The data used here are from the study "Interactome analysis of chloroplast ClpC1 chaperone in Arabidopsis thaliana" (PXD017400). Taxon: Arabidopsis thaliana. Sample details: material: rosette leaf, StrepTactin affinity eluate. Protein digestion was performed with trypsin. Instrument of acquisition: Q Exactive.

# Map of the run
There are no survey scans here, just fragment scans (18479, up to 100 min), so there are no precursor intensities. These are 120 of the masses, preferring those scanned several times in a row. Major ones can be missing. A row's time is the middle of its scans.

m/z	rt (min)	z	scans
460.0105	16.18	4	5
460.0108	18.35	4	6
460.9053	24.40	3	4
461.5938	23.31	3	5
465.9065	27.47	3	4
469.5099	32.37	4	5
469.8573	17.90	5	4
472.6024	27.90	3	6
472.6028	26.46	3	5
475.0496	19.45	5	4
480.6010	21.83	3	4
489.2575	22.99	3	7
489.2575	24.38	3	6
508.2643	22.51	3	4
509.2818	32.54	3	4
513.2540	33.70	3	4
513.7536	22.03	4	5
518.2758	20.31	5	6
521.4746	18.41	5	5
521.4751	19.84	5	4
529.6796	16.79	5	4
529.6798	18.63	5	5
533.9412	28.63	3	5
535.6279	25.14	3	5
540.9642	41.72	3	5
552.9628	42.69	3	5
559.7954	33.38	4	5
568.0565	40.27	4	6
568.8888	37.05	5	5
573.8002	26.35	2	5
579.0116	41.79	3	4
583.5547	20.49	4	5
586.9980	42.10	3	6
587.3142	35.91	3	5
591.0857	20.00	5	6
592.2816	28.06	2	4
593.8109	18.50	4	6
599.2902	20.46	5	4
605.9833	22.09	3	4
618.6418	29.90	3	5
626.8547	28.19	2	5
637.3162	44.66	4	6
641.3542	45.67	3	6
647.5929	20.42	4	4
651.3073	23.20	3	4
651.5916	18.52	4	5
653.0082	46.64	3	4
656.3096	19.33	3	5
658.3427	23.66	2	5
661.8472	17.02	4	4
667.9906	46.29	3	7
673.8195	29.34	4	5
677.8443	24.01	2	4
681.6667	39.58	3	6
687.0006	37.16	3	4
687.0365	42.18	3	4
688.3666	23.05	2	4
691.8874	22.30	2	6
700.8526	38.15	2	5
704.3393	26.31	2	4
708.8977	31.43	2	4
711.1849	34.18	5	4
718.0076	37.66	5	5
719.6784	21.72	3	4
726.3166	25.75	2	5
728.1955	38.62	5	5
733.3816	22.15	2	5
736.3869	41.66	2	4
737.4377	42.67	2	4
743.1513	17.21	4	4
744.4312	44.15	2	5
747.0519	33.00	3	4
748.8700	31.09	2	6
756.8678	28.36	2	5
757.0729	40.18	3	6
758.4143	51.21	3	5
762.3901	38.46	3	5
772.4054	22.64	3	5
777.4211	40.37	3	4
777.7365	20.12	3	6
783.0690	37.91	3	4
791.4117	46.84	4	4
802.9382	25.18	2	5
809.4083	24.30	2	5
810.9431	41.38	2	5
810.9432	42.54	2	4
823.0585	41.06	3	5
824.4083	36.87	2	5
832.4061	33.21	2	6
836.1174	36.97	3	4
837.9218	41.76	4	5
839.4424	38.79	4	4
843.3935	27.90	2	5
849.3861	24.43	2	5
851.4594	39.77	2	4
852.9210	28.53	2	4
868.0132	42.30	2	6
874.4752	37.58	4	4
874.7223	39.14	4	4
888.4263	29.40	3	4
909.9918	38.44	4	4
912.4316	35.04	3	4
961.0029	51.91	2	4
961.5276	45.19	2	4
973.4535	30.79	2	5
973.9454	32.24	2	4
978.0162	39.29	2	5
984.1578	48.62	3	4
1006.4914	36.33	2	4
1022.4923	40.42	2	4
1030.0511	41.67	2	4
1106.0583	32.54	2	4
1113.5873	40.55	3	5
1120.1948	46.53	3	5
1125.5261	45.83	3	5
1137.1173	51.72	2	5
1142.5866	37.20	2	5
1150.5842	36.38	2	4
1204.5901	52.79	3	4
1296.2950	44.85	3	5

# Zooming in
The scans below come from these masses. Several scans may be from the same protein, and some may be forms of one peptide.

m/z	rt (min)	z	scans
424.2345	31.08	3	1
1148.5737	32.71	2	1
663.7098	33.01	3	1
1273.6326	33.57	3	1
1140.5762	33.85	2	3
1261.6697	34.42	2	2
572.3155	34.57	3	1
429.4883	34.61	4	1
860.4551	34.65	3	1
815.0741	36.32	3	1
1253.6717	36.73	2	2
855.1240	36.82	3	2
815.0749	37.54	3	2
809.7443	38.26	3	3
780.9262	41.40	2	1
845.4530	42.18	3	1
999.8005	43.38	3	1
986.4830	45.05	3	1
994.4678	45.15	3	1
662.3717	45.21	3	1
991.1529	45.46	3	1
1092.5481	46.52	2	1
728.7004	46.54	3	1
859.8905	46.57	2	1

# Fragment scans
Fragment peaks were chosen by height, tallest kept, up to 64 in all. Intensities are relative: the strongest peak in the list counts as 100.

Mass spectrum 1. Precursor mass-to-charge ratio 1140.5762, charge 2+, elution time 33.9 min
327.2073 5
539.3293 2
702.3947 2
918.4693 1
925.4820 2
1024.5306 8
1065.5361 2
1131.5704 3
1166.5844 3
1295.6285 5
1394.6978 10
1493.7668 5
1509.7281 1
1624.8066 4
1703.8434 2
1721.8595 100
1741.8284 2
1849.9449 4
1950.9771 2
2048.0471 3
Identified fragments: {"y5": 539.3293, "y6": 702.3947, "y8": 918.4693, "y9": 1065.5361, "y10": 1166.5844, "y11": 1295.6285, "y12": 1394.6978, "y13": 1493.7668, "y14": 1624.8066, "y15": 1721.8595, "y16": 1849.9449, "y16++": 925.4820, "y18": 2048.0471, "y18++": 1024.5306, "b15": 1741.8284, "y15-H2O": 1703.8434, "parent-H2O++": 1131.5704}
Candidates:
1. MTPTKPMVVETFSEYPPLGR, secure, 99%
From: Elongation factor 1-alpha 1 (A1, P0DH99)

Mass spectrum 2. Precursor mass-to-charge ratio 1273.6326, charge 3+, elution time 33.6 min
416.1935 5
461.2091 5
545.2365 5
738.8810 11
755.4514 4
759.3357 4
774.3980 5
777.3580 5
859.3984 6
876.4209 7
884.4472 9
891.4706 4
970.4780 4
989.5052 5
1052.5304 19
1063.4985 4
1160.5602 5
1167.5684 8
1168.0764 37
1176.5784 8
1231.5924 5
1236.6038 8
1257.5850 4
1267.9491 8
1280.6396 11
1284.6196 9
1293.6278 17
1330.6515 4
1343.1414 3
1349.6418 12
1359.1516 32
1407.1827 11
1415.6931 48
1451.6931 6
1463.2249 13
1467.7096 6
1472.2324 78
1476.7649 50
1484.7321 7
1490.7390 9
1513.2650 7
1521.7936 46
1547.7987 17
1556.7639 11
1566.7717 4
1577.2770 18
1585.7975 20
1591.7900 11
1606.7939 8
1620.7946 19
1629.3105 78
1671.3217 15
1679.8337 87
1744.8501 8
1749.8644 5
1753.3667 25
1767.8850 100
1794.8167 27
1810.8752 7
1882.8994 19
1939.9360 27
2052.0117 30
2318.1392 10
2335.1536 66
Identified fragments: {"y9": 1052.5304, "y10": 1167.5684, "y11": 1280.6396, "y13": 1476.7649, "y13++": 738.8810, "y14": 1547.7987, "y14++": 774.3980, "y16": 1767.8850, "y16++": 884.4472, "y17": 1882.8994, "y18": 1939.9360, "y18++": 970.4780, "y22": 2335.1536, "y22++": 1168.0764, "y23++": 1236.6038, "y24++": 1293.6278, "y25++": 1359.1516, "y26++": 1415.6931, "y27++": 1472.2324, "y29++": 1585.7975, "y30++": 1629.3105, "y31++": 1679.8337, "y32++": 1753.3667, "b5": 461.2091, "b8": 777.3580, "b9": 876.4209, "b10": 989.5052, "b14": 1484.7321, "b20": 2052.0117, "y22-NH3": 2318.1392, "y24-H2O++": 1284.6196, "y26-NH3++": 1407.1827, "y27-H2O++": 1463.2249, "y28-NH3++": 1513.2650, "y29-NH3++": 1577.2770, "y31-NH3++": 1671.3217, "y32-NH3++": 1744.8501, "b6-NH3": 545.2365, "b8-H2O": 759.3357, "b9-NH3": 859.3984, "b13-NH3": 1330.6515, "b14-NH3": 1467.7096, "b16-H2O": 1620.7946, "parent-NH3+++": 1267.9491}
Candidates:
1. GAANFTSQVIIMNHPGQIGN(deam)GYAPVLDC(cam)HTSHIAVK, secure, 99%
From: Elongation factor 1-alpha 1 (A1, P0DH99)

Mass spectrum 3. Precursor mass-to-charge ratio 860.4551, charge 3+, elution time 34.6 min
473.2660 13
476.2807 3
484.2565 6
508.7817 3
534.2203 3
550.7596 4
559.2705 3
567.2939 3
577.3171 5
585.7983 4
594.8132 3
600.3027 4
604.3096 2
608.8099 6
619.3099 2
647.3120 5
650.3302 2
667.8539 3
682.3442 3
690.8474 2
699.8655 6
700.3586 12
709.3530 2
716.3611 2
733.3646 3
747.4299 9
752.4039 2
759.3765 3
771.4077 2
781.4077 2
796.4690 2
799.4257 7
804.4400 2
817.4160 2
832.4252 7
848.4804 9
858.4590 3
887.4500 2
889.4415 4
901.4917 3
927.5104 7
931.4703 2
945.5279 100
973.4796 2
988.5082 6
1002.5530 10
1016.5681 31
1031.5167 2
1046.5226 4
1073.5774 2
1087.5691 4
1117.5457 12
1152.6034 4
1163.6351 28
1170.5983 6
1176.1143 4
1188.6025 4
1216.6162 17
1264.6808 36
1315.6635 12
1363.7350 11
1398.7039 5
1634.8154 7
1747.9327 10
Identified fragments: {"y4": 476.2807, "y5": 577.3171, "y7": 747.4299, "y8": 848.4804, "y9": 945.5279, "y9++": 473.2660, "y10": 1016.5681, "y10++": 508.7817, "y11": 1163.6351, "y12": 1264.6808, "y13": 1363.7350, "y17": 1747.9327, "y22++": 1176.1143, "b5": 534.2203, "b6": 647.3120, "b7": 832.4252, "b10": 1117.5457, "b10++": 559.2705, "b11": 1216.6162, "b11++": 608.8099, "b12": 1315.6635, "b15": 1634.8154, "y9-H2O": 927.5104, "y16-NH3++": 817.4160, "b10-NH3++": 550.7596, "b11-CH4SO": 1152.6034, "b11-NH3++": 600.3027, "b13-H2O": 1398.7039, "b13-H2O++": 699.8655, "b13-NH3++": 700.3586, "a6": 619.3099, "internal-PGMVV": 484.2565}
Candidates:
1. VETGM(ox)IK(cam)PGMVVTFAPTGLTTEVK, probable, 90%
From: Elongation factor 1-alpha 1 (A1, P0DH99)

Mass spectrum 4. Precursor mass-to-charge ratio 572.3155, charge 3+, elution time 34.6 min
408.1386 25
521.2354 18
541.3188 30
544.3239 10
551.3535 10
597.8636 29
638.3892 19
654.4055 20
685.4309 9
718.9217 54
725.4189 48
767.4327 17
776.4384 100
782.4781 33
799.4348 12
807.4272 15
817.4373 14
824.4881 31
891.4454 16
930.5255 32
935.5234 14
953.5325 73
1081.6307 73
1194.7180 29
Identified fragments: {"y4": 551.3535, "y5": 638.3892, "y6": 725.4189, "y7": 824.4881, "y8": 953.5325, "y9": 1081.6307, "y9++": 541.3188, "y10": 1194.7180, "y10++": 597.8636, "y11++": 654.4055, "y12++": 718.9217, "y13++": 776.4384, "b3": 408.1386, "b7": 891.4454, "y8-H2O": 935.5234, "y13-H2O++": 767.4327}
Candidates:
1. YDEIIKEVSSYLKK, secure, 99%
From: Elongation factor 1-alpha 1 (A1, P0DH99)

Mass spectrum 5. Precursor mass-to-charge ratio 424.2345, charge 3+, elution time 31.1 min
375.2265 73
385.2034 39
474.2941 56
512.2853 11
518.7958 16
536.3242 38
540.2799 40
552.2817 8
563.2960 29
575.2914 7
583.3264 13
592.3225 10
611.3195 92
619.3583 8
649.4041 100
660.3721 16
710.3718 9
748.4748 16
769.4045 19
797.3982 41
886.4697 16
Identified fragments: {"y3": 375.2265, "y4": 474.2941, "y5": 660.3721, "y8++": 518.7958, "y9++": 592.3225, "b4": 540.2799, "b5": 611.3195, "b6": 797.3982, "y9-H2O++": 583.3264, "a4": 512.2853, "a6": 769.4045, "internal-K(me)YAW": 563.2960}
Candidates:
1. SFK(me)YAWVLDK, probable, 85%
From: Elongation factor 1-alpha 1 (A1, P0DH99)

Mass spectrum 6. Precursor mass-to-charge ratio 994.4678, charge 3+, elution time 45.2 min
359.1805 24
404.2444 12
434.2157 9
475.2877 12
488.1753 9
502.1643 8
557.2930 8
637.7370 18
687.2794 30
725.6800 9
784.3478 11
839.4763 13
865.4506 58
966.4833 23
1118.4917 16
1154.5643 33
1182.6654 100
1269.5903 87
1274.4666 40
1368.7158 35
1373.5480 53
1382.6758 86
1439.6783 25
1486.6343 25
Identified fragments: {"y4": 404.2444, "y5": 475.2877, "y9": 865.4506, "y10": 966.4833, "y12": 1154.5643, "y13": 1269.5903, "y14": 1382.6758, "b3": 359.1805, "b12": 1274.4666, "b13": 1373.5480, "b14": 1486.6343}
Candidates:
1. NMITGTSQADC(cam)AVLIIDSTTGGFEAGISK with an aluminium ion in place of three protons (+23.958 Da) (unlocalised), uncertain, 40%
From: Elongation factor 1-alpha 1 (A1, P0DH99), if the peptide is right

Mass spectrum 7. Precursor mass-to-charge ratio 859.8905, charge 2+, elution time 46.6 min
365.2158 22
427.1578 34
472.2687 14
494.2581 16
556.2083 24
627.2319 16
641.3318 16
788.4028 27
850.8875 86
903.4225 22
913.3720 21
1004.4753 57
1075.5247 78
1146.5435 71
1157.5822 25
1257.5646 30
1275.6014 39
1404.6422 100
Identified fragments: {"y3": 365.2158, "y4": 494.2581, "y5": 641.3318, "y6": 788.4028, "y7": 903.4225, "y8": 1004.4753, "y9": 1075.5247, "y10": 1146.5435, "y11": 1275.6014, "y12": 1404.6422, "y11-H2O": 1257.5646, "b3-NH3": 427.1578, "b4-NH3": 556.2083, "b5-NH3": 627.2319, "b8-H2O": 913.3720, "parent-H2O++": 850.8875}
Candidates:
1. QWEEAATDFFEAFK, secure, 99%
From: COP9 signalosome complex subunit 2 (CSN2, Q8W207)

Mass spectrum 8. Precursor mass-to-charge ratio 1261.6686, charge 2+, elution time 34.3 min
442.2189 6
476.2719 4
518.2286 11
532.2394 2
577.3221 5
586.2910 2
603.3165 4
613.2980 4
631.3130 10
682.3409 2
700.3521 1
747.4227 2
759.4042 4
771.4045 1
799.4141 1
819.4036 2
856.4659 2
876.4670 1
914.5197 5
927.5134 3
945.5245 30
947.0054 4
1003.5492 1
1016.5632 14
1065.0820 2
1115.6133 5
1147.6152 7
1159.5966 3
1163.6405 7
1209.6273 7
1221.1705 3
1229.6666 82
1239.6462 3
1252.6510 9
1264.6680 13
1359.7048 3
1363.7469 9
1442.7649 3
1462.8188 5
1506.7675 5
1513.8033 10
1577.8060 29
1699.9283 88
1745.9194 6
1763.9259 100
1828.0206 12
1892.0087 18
Relative to scan 3, the neutral mass is about 57.02 Da lighter. Shared peaks include that scan's y4, y5, y7, y9, y10, y11, y12 and y13. Moved by the same mass, divided by the ion's charge: that scan's b11 to 1159.5966, b15 to 1577.8060, y22++ to 1147.6152.
Identified fragments: {"y4": 476.2719, "y5": 577.3221, "y7": 747.4227, "y9": 945.5245, "y10": 1016.5632, "y11": 1163.6405, "y12": 1264.6680, "y13": 1363.7469, "y14": 1462.8188, "y17": 1763.9259, "y18": 1892.0087, "y22++": 1147.6152, "b5": 518.2286, "b6": 631.3130, "b7": 759.4042, "b8": 856.4659, "b11": 1159.5966, "b13": 1359.7048, "b14": 1506.7675, "b15": 1577.8060, "y9-H2O": 927.5134, "y17-CH4SO": 1699.9283, "y17-H2O": 1745.9194, "y18-CH4SO": 1828.0206, "y22-CH4SO++": 1115.6133, "b6-H2O": 613.2980, "b14-CH4SO": 1442.7649, "b15-CH4SO": 1513.8033, "a6": 603.3165, "parent-CH4SO++": 1229.6666, "parent-H2O++": 1252.6510}
Candidates:
1. VETGMIKPGM(ox)VVTFAPTGLTTEVK, secure, 99%
From: Elongation factor 1-alpha 1 (A1, P0DH99)

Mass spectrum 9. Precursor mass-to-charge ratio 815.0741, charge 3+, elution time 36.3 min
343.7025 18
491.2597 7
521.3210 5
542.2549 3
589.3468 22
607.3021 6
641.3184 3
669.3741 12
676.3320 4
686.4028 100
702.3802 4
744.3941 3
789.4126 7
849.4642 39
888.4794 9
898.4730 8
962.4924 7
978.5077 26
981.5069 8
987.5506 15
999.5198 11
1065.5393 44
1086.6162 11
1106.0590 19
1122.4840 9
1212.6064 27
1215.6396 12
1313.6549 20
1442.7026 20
Identified fragments: {"y5": 589.3468, "y6": 686.4028, "y6++": 343.7025, "y7": 849.4642, "y8": 978.5077, "y9": 1065.5393, "y10": 1212.6064, "y11": 1313.6549, "y12": 1442.7026, "y19++": 1106.0590, "y6-NH3": 669.3741, "b11-H2O++": 607.3021, "internal-PPLGR": 521.3210}
Candidates:
1. MTPTKPM(ox)VVETFSEYPPLGRF, favoured, 80%
2. M(ox)TPTKPMVVETFSEYPPLGRF, outside chance, 5%
Too few site-determining ions to place the modification firmly.
From: Elongation factor 1-alpha 1 (A1, P0DH99)

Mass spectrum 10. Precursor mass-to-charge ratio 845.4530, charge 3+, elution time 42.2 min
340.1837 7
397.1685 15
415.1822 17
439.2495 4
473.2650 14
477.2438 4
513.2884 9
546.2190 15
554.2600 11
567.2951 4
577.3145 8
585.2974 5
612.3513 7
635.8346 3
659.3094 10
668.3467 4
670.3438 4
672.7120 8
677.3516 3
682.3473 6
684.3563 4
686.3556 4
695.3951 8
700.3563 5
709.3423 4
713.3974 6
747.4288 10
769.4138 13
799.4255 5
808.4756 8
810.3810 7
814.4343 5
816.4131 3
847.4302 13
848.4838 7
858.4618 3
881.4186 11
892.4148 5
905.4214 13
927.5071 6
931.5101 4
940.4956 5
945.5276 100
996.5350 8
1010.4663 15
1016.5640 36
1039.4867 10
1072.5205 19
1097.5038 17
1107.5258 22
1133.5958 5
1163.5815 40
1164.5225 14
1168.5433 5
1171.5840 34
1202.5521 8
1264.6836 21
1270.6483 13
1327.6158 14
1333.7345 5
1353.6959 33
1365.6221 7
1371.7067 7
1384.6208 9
Against scan 8, the neutral mass is about 12.01 Da heavier. The peaks in common include that scan's y5, y7, y9, y10 and y12. Shifted by that mass: that scan's b13 to 1371.7067.
Identified fragments: {"y5": 577.3145, "y7": 747.4288, "y8": 848.4838, "y9": 945.5276, "y9++": 473.2650, "y10": 1016.5640, "y12": 1264.6836, "b4": 415.1822, "b5": 546.2190, "b6": 659.3094, "b10": 1072.5205, "b11": 1171.5840, "b12": 1270.6483, "b12++": 635.8346, "b13": 1371.7067, "b13++": 686.3556, "y9-H2O": 927.5071, "b4-H2O": 397.1685, "b13-H2O": 1353.6959, "b13-H2O++": 677.3516}
Candidates:
1. (fo)-VETGMIKPGMVVTFAPTGLTTEVK, favoured, 75%
2. VET(fo)GMIKPGMVVTFAPTGLTTEVK, outside chance, 15%
Too few site-determining ions to place the modification firmly.
From: Elongation factor 1-alpha 1 (A1, P0DH99)

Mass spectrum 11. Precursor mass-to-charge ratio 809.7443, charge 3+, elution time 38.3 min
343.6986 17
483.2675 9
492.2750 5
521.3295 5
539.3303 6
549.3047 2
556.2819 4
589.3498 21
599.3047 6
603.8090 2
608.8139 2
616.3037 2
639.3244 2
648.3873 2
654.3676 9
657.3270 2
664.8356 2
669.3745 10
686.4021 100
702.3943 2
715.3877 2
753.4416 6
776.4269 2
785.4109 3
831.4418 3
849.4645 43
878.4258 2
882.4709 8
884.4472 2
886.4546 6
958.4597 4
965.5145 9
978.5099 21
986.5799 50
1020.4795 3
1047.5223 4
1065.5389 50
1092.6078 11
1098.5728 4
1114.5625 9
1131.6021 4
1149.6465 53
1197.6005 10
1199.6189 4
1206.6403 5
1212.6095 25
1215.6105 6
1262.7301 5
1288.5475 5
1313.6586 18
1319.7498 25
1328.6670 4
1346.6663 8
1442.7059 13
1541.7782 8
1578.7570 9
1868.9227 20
Relative to scan 1, this peptide measures about 147.07 Da heavier. Moved by the same mass: that scan's y5 to 686.4021 (y6 here), y6 to 849.4645 (y7 here), y8 to 1065.5389 (y9 here), y9 to 1212.6095 (y10 here), y10 to 1313.6586 (y11 here).
Identified fragments: {"y5": 589.3498, "y6": 686.4021, "y6++": 343.6986, "y7": 849.4645, "y8": 978.5099, "y9": 1065.5389, "y10": 1212.6095, "y11": 1313.6586, "y11++": 657.3270, "y12": 1442.7059, "y13": 1541.7782, "y16": 1868.9227, "b8": 886.4546, "b10": 1114.5625, "b11": 1215.6105, "b14": 1578.7570, "y6-NH3": 669.3745, "y9-H2O": 1047.5223, "b6-NH3": 639.3244, "b11-H2O": 1197.6005, "b11-H2O++": 599.3047, "internal-PMVVE": 556.2819, "internal-PTKPMV": 654.3676}
Candidates:
1. MTPTKPMVVETFSEYPPLGRF, secure, 99%
From: Elongation factor 1-alpha 1 (A1, P0DH99)

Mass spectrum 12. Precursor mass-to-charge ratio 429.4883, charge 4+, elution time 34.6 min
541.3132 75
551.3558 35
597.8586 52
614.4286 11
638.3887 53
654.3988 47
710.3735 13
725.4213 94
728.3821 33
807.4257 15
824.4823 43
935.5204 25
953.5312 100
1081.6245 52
Same neutral mass as scan 4, at another charge and at about the same time. The peaks in common include scan 4's y5, y6, y7, y8, y9, y9++, y10++ and y11++.
Identified fragments: {"y4": 551.3558, "y5": 638.3887, "y6": 725.4213, "y7": 824.4823, "y8": 953.5312, "y9": 1081.6245, "y9++": 541.3132, "y10++": 597.8586, "y11++": 654.3988, "y8-H2O": 935.5204}
Candidates:
1. YDEIIKEVSSYLKK, secure, 99%
From: Elongation factor 1-alpha 1 (A1, P0DH99)

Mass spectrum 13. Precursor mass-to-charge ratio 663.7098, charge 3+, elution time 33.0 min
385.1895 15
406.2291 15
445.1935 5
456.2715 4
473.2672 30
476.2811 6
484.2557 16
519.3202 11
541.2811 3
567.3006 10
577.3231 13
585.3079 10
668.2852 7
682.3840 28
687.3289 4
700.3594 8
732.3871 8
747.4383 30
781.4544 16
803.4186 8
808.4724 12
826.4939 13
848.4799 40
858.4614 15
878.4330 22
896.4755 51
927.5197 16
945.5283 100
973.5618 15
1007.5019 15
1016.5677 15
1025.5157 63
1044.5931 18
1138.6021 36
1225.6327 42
Against scan 8, this peptide measures about 533.22 Da lighter. Shared peaks include scan 8's y4, y5, y7, y9 and y10. Shifted by that mass: scan 8's b13 to 826.4939 (b8 here), b14 to 973.5618 (b9 here), b15 to 1044.5931 (b10 here).
Identified fragments: {"y4": 476.2811, "y5": 577.3231, "y7": 747.4383, "y8": 848.4799, "y9": 945.5283, "y9++": 473.2672, "y10": 1016.5677, "y13++": 682.3840, "b8": 826.4939, "b9": 973.5618, "b10": 1044.5931, "y9-H2O": 927.5197, "b8-H2O": 808.4724, "internal-PGMVVT": 585.3079}
Candidates:
1. IKPGMVVTFAPTGLTTEVK, probable, 90%
From: Elongation factor 1-alpha 1 (A1, P0DH99)

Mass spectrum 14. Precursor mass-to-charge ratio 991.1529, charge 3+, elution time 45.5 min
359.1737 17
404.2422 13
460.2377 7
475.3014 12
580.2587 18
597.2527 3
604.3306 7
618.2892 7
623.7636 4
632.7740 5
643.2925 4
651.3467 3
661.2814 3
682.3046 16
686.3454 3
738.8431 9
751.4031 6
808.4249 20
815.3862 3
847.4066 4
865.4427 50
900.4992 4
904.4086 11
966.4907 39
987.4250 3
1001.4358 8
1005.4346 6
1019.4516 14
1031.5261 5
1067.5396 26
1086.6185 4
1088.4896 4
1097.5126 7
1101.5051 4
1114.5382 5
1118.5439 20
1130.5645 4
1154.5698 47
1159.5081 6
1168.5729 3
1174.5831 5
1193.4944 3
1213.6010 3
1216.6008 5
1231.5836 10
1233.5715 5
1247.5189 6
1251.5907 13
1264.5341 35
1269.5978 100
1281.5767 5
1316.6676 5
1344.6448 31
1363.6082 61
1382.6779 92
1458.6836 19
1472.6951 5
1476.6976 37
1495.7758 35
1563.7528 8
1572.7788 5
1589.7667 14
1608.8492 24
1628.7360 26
Identified fragments: {"y6": 604.3306, "y7": 751.4031, "y8": 808.4249, "y9": 865.4427, "y10": 966.4907, "y11": 1067.5396, "y12": 1154.5698, "y13": 1269.5978, "y14": 1382.6779, "y15": 1495.7758, "y16": 1608.8492, "b3": 359.1737, "b6": 618.2892, "b9": 904.4086, "b10": 1019.4516, "b11": 1193.4944, "b12": 1264.5341, "b13": 1363.6082, "b14": 1476.6976, "b15": 1589.7667, "y13-H2O": 1251.5907, "y23-H2O++": 1168.5729, "b8-H2O": 815.3862, "b10-H2O": 1001.4358, "b12-NH3": 1247.5189, "b14-H2O": 1458.6836}
Candidates:
1. NMITGTSQADC(pam)AVLIIDSTTGGFEAGISK, probable, 90%
From: Elongation factor 1-alpha 1 (A1, P0DH99)

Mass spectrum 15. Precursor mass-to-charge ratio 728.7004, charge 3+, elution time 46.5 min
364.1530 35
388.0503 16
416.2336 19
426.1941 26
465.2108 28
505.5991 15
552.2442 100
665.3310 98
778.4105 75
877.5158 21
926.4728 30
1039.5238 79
Identified fragments: {"y4": 465.2108, "y5": 552.2442, "y6": 665.3310, "y7": 778.4105, "y9": 1039.5238}
Candidates:
1. AMGIAPDVNLYNFLISTC(cam)GK, probable, 90%
From: Pentatricopeptide repeat-containing protein At4g35850, mitochondrial (At4g35850, Q8VYR5)

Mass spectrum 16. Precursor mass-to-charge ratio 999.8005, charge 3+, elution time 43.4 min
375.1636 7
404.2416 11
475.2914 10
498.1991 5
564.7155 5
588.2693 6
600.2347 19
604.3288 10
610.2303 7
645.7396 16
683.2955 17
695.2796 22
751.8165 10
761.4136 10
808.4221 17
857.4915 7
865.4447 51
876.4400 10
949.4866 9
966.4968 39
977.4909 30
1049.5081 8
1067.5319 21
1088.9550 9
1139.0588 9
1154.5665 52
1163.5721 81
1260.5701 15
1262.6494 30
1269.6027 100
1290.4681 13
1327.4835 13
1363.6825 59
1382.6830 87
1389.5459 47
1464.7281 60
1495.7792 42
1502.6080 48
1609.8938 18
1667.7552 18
Identified fragments: {"y5": 475.2914, "y6": 604.3288, "y8": 808.4221, "y9": 865.4447, "y10": 966.4968, "y11": 1067.5319, "y12": 1154.5665, "y13": 1269.6027, "y14": 1382.6830, "y15": 1495.7792, "b3": 375.1636, "b12": 1290.4681, "b13": 1389.5459, "b14": 1502.6080, "y11-H2O": 1049.5081}
Candidates:
1. NM(ox)ITGTSQADC(cam)AVLIIDSTTGGFEAGISK plus an aluminium ion in place of three protons (+23.958 Da), site not determined, uncertain, 40%
From: Elongation factor 1-alpha 1 (A1, P0DH99), if the peptide is right

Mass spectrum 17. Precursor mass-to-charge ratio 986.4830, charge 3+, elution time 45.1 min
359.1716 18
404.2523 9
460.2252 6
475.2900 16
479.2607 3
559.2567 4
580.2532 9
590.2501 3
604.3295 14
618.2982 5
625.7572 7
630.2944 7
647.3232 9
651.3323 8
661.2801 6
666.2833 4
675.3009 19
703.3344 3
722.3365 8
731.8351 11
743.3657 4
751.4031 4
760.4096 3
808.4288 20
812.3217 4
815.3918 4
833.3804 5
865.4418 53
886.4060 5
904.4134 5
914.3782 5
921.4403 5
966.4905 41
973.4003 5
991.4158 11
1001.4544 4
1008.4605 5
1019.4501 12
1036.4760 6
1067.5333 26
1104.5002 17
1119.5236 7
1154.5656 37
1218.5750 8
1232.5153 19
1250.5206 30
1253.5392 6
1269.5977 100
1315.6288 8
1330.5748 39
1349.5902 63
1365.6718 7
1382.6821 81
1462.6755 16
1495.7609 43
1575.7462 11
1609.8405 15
Against scan 14, the neutral mass is about 14.01 Da lighter. Shared peaks include that scan's y8, y9, y10, y11, y12, y13, y14 and y15. Shifted by that mass: that scan's b12 to 1250.5206, b13 to 1349.5902, b14 to 1462.6755, b15 to 1575.7462.
Identified fragments: {"y4": 404.2523, "y5": 475.2900, "y6": 604.3295, "y7": 751.4031, "y8": 808.4288, "y9": 865.4418, "y10": 966.4905, "y11": 1067.5333, "y12": 1154.5656, "y13": 1269.5977, "y14": 1382.6821, "y15": 1495.7609, "b3": 359.1716, "b4": 460.2252, "b6": 618.2982, "b8": 833.3804, "b9": 904.4134, "b10": 1019.4501, "b12": 1250.5206, "b13": 1349.5902, "b14": 1462.6755, "b15": 1575.7462, "y14-NH3": 1365.6718, "b9-H2O": 886.4060, "b10-H2O": 1001.4544, "b12-H2O": 1232.5153}
Candidates:
1. NMITGTSQADC(cam)AVLIIDSTTGGFEAGISK, secure, 99%
From: Elongation factor 1-alpha 1 (A1, P0DH99)

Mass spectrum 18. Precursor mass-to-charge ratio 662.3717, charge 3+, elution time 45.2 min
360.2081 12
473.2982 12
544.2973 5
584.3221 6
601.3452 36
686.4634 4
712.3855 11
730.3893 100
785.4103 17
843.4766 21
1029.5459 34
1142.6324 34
Identified fragments: {"y5": 601.3452, "y6": 730.3893, "y7": 843.4766, "b5": 544.2973, "b9": 1029.5459, "b10": 1142.6324, "y5-NH3": 584.3221, "y6-H2O": 712.3855}
Candidates:
1. STELLKLEDLIEQLNAR, probable, 90%
From: La protein 1 (LA1, Q93ZV7)

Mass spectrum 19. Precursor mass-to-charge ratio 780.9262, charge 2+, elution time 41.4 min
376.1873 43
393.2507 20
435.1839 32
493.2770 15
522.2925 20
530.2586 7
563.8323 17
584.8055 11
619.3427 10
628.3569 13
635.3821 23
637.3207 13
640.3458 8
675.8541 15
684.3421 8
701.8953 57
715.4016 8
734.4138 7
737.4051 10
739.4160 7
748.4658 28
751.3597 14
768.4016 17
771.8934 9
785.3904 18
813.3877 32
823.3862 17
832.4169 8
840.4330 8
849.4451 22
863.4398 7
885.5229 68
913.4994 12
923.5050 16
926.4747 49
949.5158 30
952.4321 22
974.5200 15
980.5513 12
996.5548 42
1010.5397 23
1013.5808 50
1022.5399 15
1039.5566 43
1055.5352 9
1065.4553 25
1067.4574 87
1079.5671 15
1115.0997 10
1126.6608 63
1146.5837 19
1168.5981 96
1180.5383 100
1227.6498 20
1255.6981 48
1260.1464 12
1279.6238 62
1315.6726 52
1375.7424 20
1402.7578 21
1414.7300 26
Identified fragments: {"y3": 393.2507, "y4": 522.2925, "y5": 635.3821, "y6": 748.4658, "y7": 885.5229, "y8": 1013.5808, "y9": 1126.6608, "y9++": 563.8323, "y10": 1255.6981, "y10++": 628.3569, "y11": 1402.7578, "y11++": 701.8953, "y12++": 737.4051, "b4": 435.1839, "b7": 813.3877, "b8": 926.4747, "b9": 1039.5566, "b10": 1168.5981, "b10++": 584.8055, "b11": 1315.6726, "b12": 1414.7300, "y8-NH3": 996.5548, "y10-H2O++": 619.3427, "b5-H2O": 530.2586, "b9-NH3": 1022.5399, "a7": 785.3904, "internal-EFV": 376.1873, "internal-HLLE": 493.2770}
Candidates:
1. SAFELQHLLEFVK, secure, 99%
From: Protein disulfide-isomerase 2-3 (PDIL2-3, O48773)

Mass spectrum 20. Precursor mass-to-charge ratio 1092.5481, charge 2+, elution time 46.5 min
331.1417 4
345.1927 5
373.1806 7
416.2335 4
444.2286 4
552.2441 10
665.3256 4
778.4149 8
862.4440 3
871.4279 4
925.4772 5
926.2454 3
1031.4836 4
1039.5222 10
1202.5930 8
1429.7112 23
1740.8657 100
The same neutral mass as scan 15, at another charge and at about the same time. The peaks in common include scan 15's y5, y6, y7 and y9.
Identified fragments: {"y5": 552.2441, "y6": 665.3256, "y7": 778.4149, "y8": 925.4772, "y9": 1039.5222, "y10": 1202.5930, "y12": 1429.7112, "y15": 1740.8657, "b5": 444.2286, "a5": 416.2335}
Candidates:
1. AMGIAPDVNLYNFLISTC(cam)GK, probable, 90%
From: Pentatricopeptide repeat-containing protein At4g35850, mitochondrial (At4g35850, Q8VYR5)

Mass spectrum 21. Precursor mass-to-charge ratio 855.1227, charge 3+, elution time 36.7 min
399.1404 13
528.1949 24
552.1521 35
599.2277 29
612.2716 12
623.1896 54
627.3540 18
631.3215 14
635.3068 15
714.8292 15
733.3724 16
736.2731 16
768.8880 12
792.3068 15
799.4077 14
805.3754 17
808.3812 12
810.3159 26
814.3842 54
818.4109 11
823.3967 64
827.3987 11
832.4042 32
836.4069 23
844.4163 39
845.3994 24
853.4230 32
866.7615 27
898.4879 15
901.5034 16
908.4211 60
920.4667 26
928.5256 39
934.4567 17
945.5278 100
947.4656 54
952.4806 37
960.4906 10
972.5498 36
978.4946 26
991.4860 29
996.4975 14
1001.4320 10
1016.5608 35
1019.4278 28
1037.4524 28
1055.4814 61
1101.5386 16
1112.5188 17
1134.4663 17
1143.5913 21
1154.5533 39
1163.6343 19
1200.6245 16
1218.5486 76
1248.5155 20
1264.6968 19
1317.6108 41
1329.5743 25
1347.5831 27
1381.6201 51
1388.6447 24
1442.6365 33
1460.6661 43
Identified fragments: {"y9": 945.5278, "y10": 1016.5608, "y11": 1163.6343, "y12": 1264.6968, "b6": 631.3215, "b10": 1101.5386, "b11": 1200.6245, "b7-NH3": 799.4077, "b9-H2O": 952.4806}
Candidates:
1. VETGMIK(cam)PGMVVTFAPTGLTTEVK, outside chance, 15%
2. (cam)-VETGMIKPGMVVTFAPTGLTTEVK, outside chance, 10%
3. VETGMIKPGM(cam)VVTFAPTGLTTEVK, outside chance, 5%
Too few site-determining ions to place the modification firmly.
From: Elongation factor 1-alpha 1 (A1, P0DH99), if the peptide is right

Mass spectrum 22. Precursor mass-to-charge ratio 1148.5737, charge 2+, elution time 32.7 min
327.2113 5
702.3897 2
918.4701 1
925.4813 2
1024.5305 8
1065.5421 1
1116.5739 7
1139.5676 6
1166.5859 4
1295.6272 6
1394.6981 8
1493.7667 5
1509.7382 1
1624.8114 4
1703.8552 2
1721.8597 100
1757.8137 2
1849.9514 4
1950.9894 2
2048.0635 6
Against scan 1, this peptide measures about 15.99 Da heavier. Recurring here: that scan's y12, y13, y14, y15, y16, y16++, y18 and y18++. Moved by the same mass: that scan's b15 to 1757.8137.
Identified fragments: {"y6": 702.3897, "y8": 918.4701, "y9": 1065.5421, "y10": 1166.5859, "y11": 1295.6272, "y12": 1394.6981, "y13": 1493.7667, "y14": 1624.8114, "y15": 1721.8597, "y16": 1849.9514, "y16++": 925.4813, "y17": 1950.9894, "y18": 2048.0635, "y18++": 1024.5305, "b15": 1757.8137, "y15-H2O": 1703.8552, "parent-CH4SO++": 1116.5739, "parent-H2O++": 1139.5676}
Candidates:
1. M(ox)TPTKPMVVETFSEYPPLGR, secure, 99%
From: Elongation factor 1-alpha 1 (A1, P0DH99)

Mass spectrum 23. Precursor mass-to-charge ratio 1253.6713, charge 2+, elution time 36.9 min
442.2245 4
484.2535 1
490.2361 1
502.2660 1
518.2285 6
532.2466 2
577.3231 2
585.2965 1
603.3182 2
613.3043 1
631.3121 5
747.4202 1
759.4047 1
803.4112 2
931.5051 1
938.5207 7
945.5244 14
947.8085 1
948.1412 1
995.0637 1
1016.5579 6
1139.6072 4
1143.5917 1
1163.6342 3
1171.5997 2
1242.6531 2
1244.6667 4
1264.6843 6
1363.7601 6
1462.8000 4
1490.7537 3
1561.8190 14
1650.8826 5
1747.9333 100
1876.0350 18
Against scan 8, the neutral mass is about 15.99 Da lighter. The peaks in common include that scan's y5, y7, y9, y10, y11, y12, y13 and y14. Shifted by that mass: scan 8's b11 to 1143.5917, b14 to 1490.7537, b15 to 1561.8190, y17 to 1747.9333, y18 to 1876.0350.
Identified fragments: {"y5": 577.3231, "y7": 747.4202, "y9": 945.5244, "y10": 1016.5579, "y11": 1163.6342, "y12": 1264.6843, "y13": 1363.7601, "y14": 1462.8000, "y16": 1650.8826, "y17": 1747.9333, "y18": 1876.0350, "y18++": 938.5207, "y19++": 995.0637, "y22++": 1139.6072, "b5": 518.2285, "b6": 631.3121, "b7": 759.4047, "b11": 1143.5917, "b12": 1242.6531, "b14": 1490.7537, "b15": 1561.8190, "b6-H2O": 613.3043, "b23-H2O++": 1171.5997, "a5": 490.2361, "a6": 603.3182, "parent-H2O++": 1244.6667}
Candidates:
1. VETGMIKPGMVVTFAPTGLTTEVK, secure, 99%
From: Elongation factor 1-alpha 1 (A1, P0DH99)

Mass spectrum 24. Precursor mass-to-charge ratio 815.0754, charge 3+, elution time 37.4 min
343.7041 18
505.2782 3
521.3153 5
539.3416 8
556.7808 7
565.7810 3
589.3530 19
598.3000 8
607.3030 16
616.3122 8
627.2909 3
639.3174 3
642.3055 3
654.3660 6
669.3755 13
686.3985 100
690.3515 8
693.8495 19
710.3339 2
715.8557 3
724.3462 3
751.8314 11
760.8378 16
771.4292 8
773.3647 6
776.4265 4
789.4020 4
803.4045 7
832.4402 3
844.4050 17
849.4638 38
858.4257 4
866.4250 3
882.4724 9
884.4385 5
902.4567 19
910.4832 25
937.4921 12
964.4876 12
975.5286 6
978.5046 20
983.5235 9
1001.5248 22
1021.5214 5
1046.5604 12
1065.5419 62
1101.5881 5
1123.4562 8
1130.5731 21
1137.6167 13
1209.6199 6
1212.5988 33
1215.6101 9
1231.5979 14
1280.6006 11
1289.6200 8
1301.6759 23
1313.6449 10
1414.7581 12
Relative to scan 11, this peptide measures about 15.99 Da heavier. The peaks in common include scan 11's y5, y6, y6++, y7, y8, y9, y10 and y11. Shifted by that mass: that scan's b8 to 902.4567, b10 to 1130.5731, b11 to 1231.5979.
Identified fragments: {"y5": 589.3530, "y6": 686.3985, "y6++": 343.7041, "y7": 849.4638, "y8": 978.5046, "y9": 1065.5419, "y10": 1212.5988, "y11": 1313.6449, "b8": 902.4567, "b9": 1001.5248, "b10": 1130.5731, "b10++": 565.7810, "b11": 1231.5979, "b11++": 616.3122, "y6-NH3": 669.3755, "y7-NH3": 832.4402, "y10-NH3++": 598.3000, "b6-NH3": 639.3174, "b8-H2O": 884.4385, "b9-H2O": 983.5235, "b10-H2O++": 556.7808, "b11-H2O++": 607.3030, "b13-H2O++": 724.3462}
Candidates:
1. MTPTKPM(ox)VVETFSEYPPLGRF, favoured, 70%
2. M(ox)TPTKPMVVETFSEYPPLGRF, outside chance, 20%
Too few site-determining ions to place the modification firmly.
From: Elongation factor 1-alpha 1 (A1, P0DH99)

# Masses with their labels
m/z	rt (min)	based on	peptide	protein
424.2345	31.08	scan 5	SFK(me)YAWVLDK	A1
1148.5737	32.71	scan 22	M(ox)TPTKPMVVETFSEYPPLGR	A1
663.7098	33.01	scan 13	IKPGMVVTFAPTGLTTEVK	A1
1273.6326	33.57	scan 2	GAANFTSQVIIMNHPGQIGN(deam)GYAPVLDC(cam)HTSHIAVK	A1
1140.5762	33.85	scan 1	MTPTKPMVVETFSEYPPLGR	A1
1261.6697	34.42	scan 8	VETGMIKPGM(ox)VVTFAPTGLTTEVK	A1
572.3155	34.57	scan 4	YDEIIKEVSSYLKK	A1
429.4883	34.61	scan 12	YDEIIKEVSSYLKK	A1
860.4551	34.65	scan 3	VETGM(ox)IK(cam)PGMVVTFAPTGLTTEVK	A1
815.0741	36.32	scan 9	MTPTKPM(ox)VVETFSEYPPLGRF (site uncertain)	A1
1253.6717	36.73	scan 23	VETGMIKPGMVVTFAPTGLTTEVK	A1
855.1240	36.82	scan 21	VETGMIK(cam)PGMVVTFAPTGLTTEVK (only a guess)	A1, if the peptide is right
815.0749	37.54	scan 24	MTPTKPM(ox)VVETFSEYPPLGRF (site uncertain)	A1
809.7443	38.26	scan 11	MTPTKPMVVETFSEYPPLGRF	A1
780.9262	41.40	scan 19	SAFELQHLLEFVK	PDIL2-3
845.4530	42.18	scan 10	(fo)-VETGMIKPGMVVTFAPTGLTTEVK (site uncertain)	A1
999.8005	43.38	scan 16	NM(ox)ITGTSQADC(cam)AVLIIDSTTGGFEAGISK with an aluminium ion in place of three protons (+23.958 Da) (unlocalised) (only a guess)	A1, if the peptide is right
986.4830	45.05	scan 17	NMITGTSQADC(cam)AVLIIDSTTGGFEAGISK	A1
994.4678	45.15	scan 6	NMITGTSQADC(cam)AVLIIDSTTGGFEAGISK, carrying an aluminium ion in place of three protons (+23.958 Da) at an undetermined site (only a guess)	A1, if the peptide is right
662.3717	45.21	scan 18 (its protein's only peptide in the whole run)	STELLKLEDLIEQLNAR	LA1 (rests on one peptide)
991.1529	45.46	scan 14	NMITGTSQADC(pam)AVLIIDSTTGGFEAGISK	A1
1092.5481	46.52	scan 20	AMGIAPDVNLYNFLISTC(cam)GK	At4g35850
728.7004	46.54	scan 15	AMGIAPDVNLYNFLISTC(cam)GK	At4g35850
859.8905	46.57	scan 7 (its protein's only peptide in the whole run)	QWEEAATDFFEAFK	CSN2 (rests on one peptide)

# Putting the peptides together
- Scans 1, 2, 3, 4, 5, 8, 9, 10, 11, 12, 13, 14, 17, 22, 23 and 24: 8 peptides of Elongation factor 1-alpha 1 (A1, P0DH99). These scans cover residues 53-62, 101-129, 167-180, 255-278, 324-359 and 392-412 of its 449 residues. Scans 6, 16 and 21 may belong here too.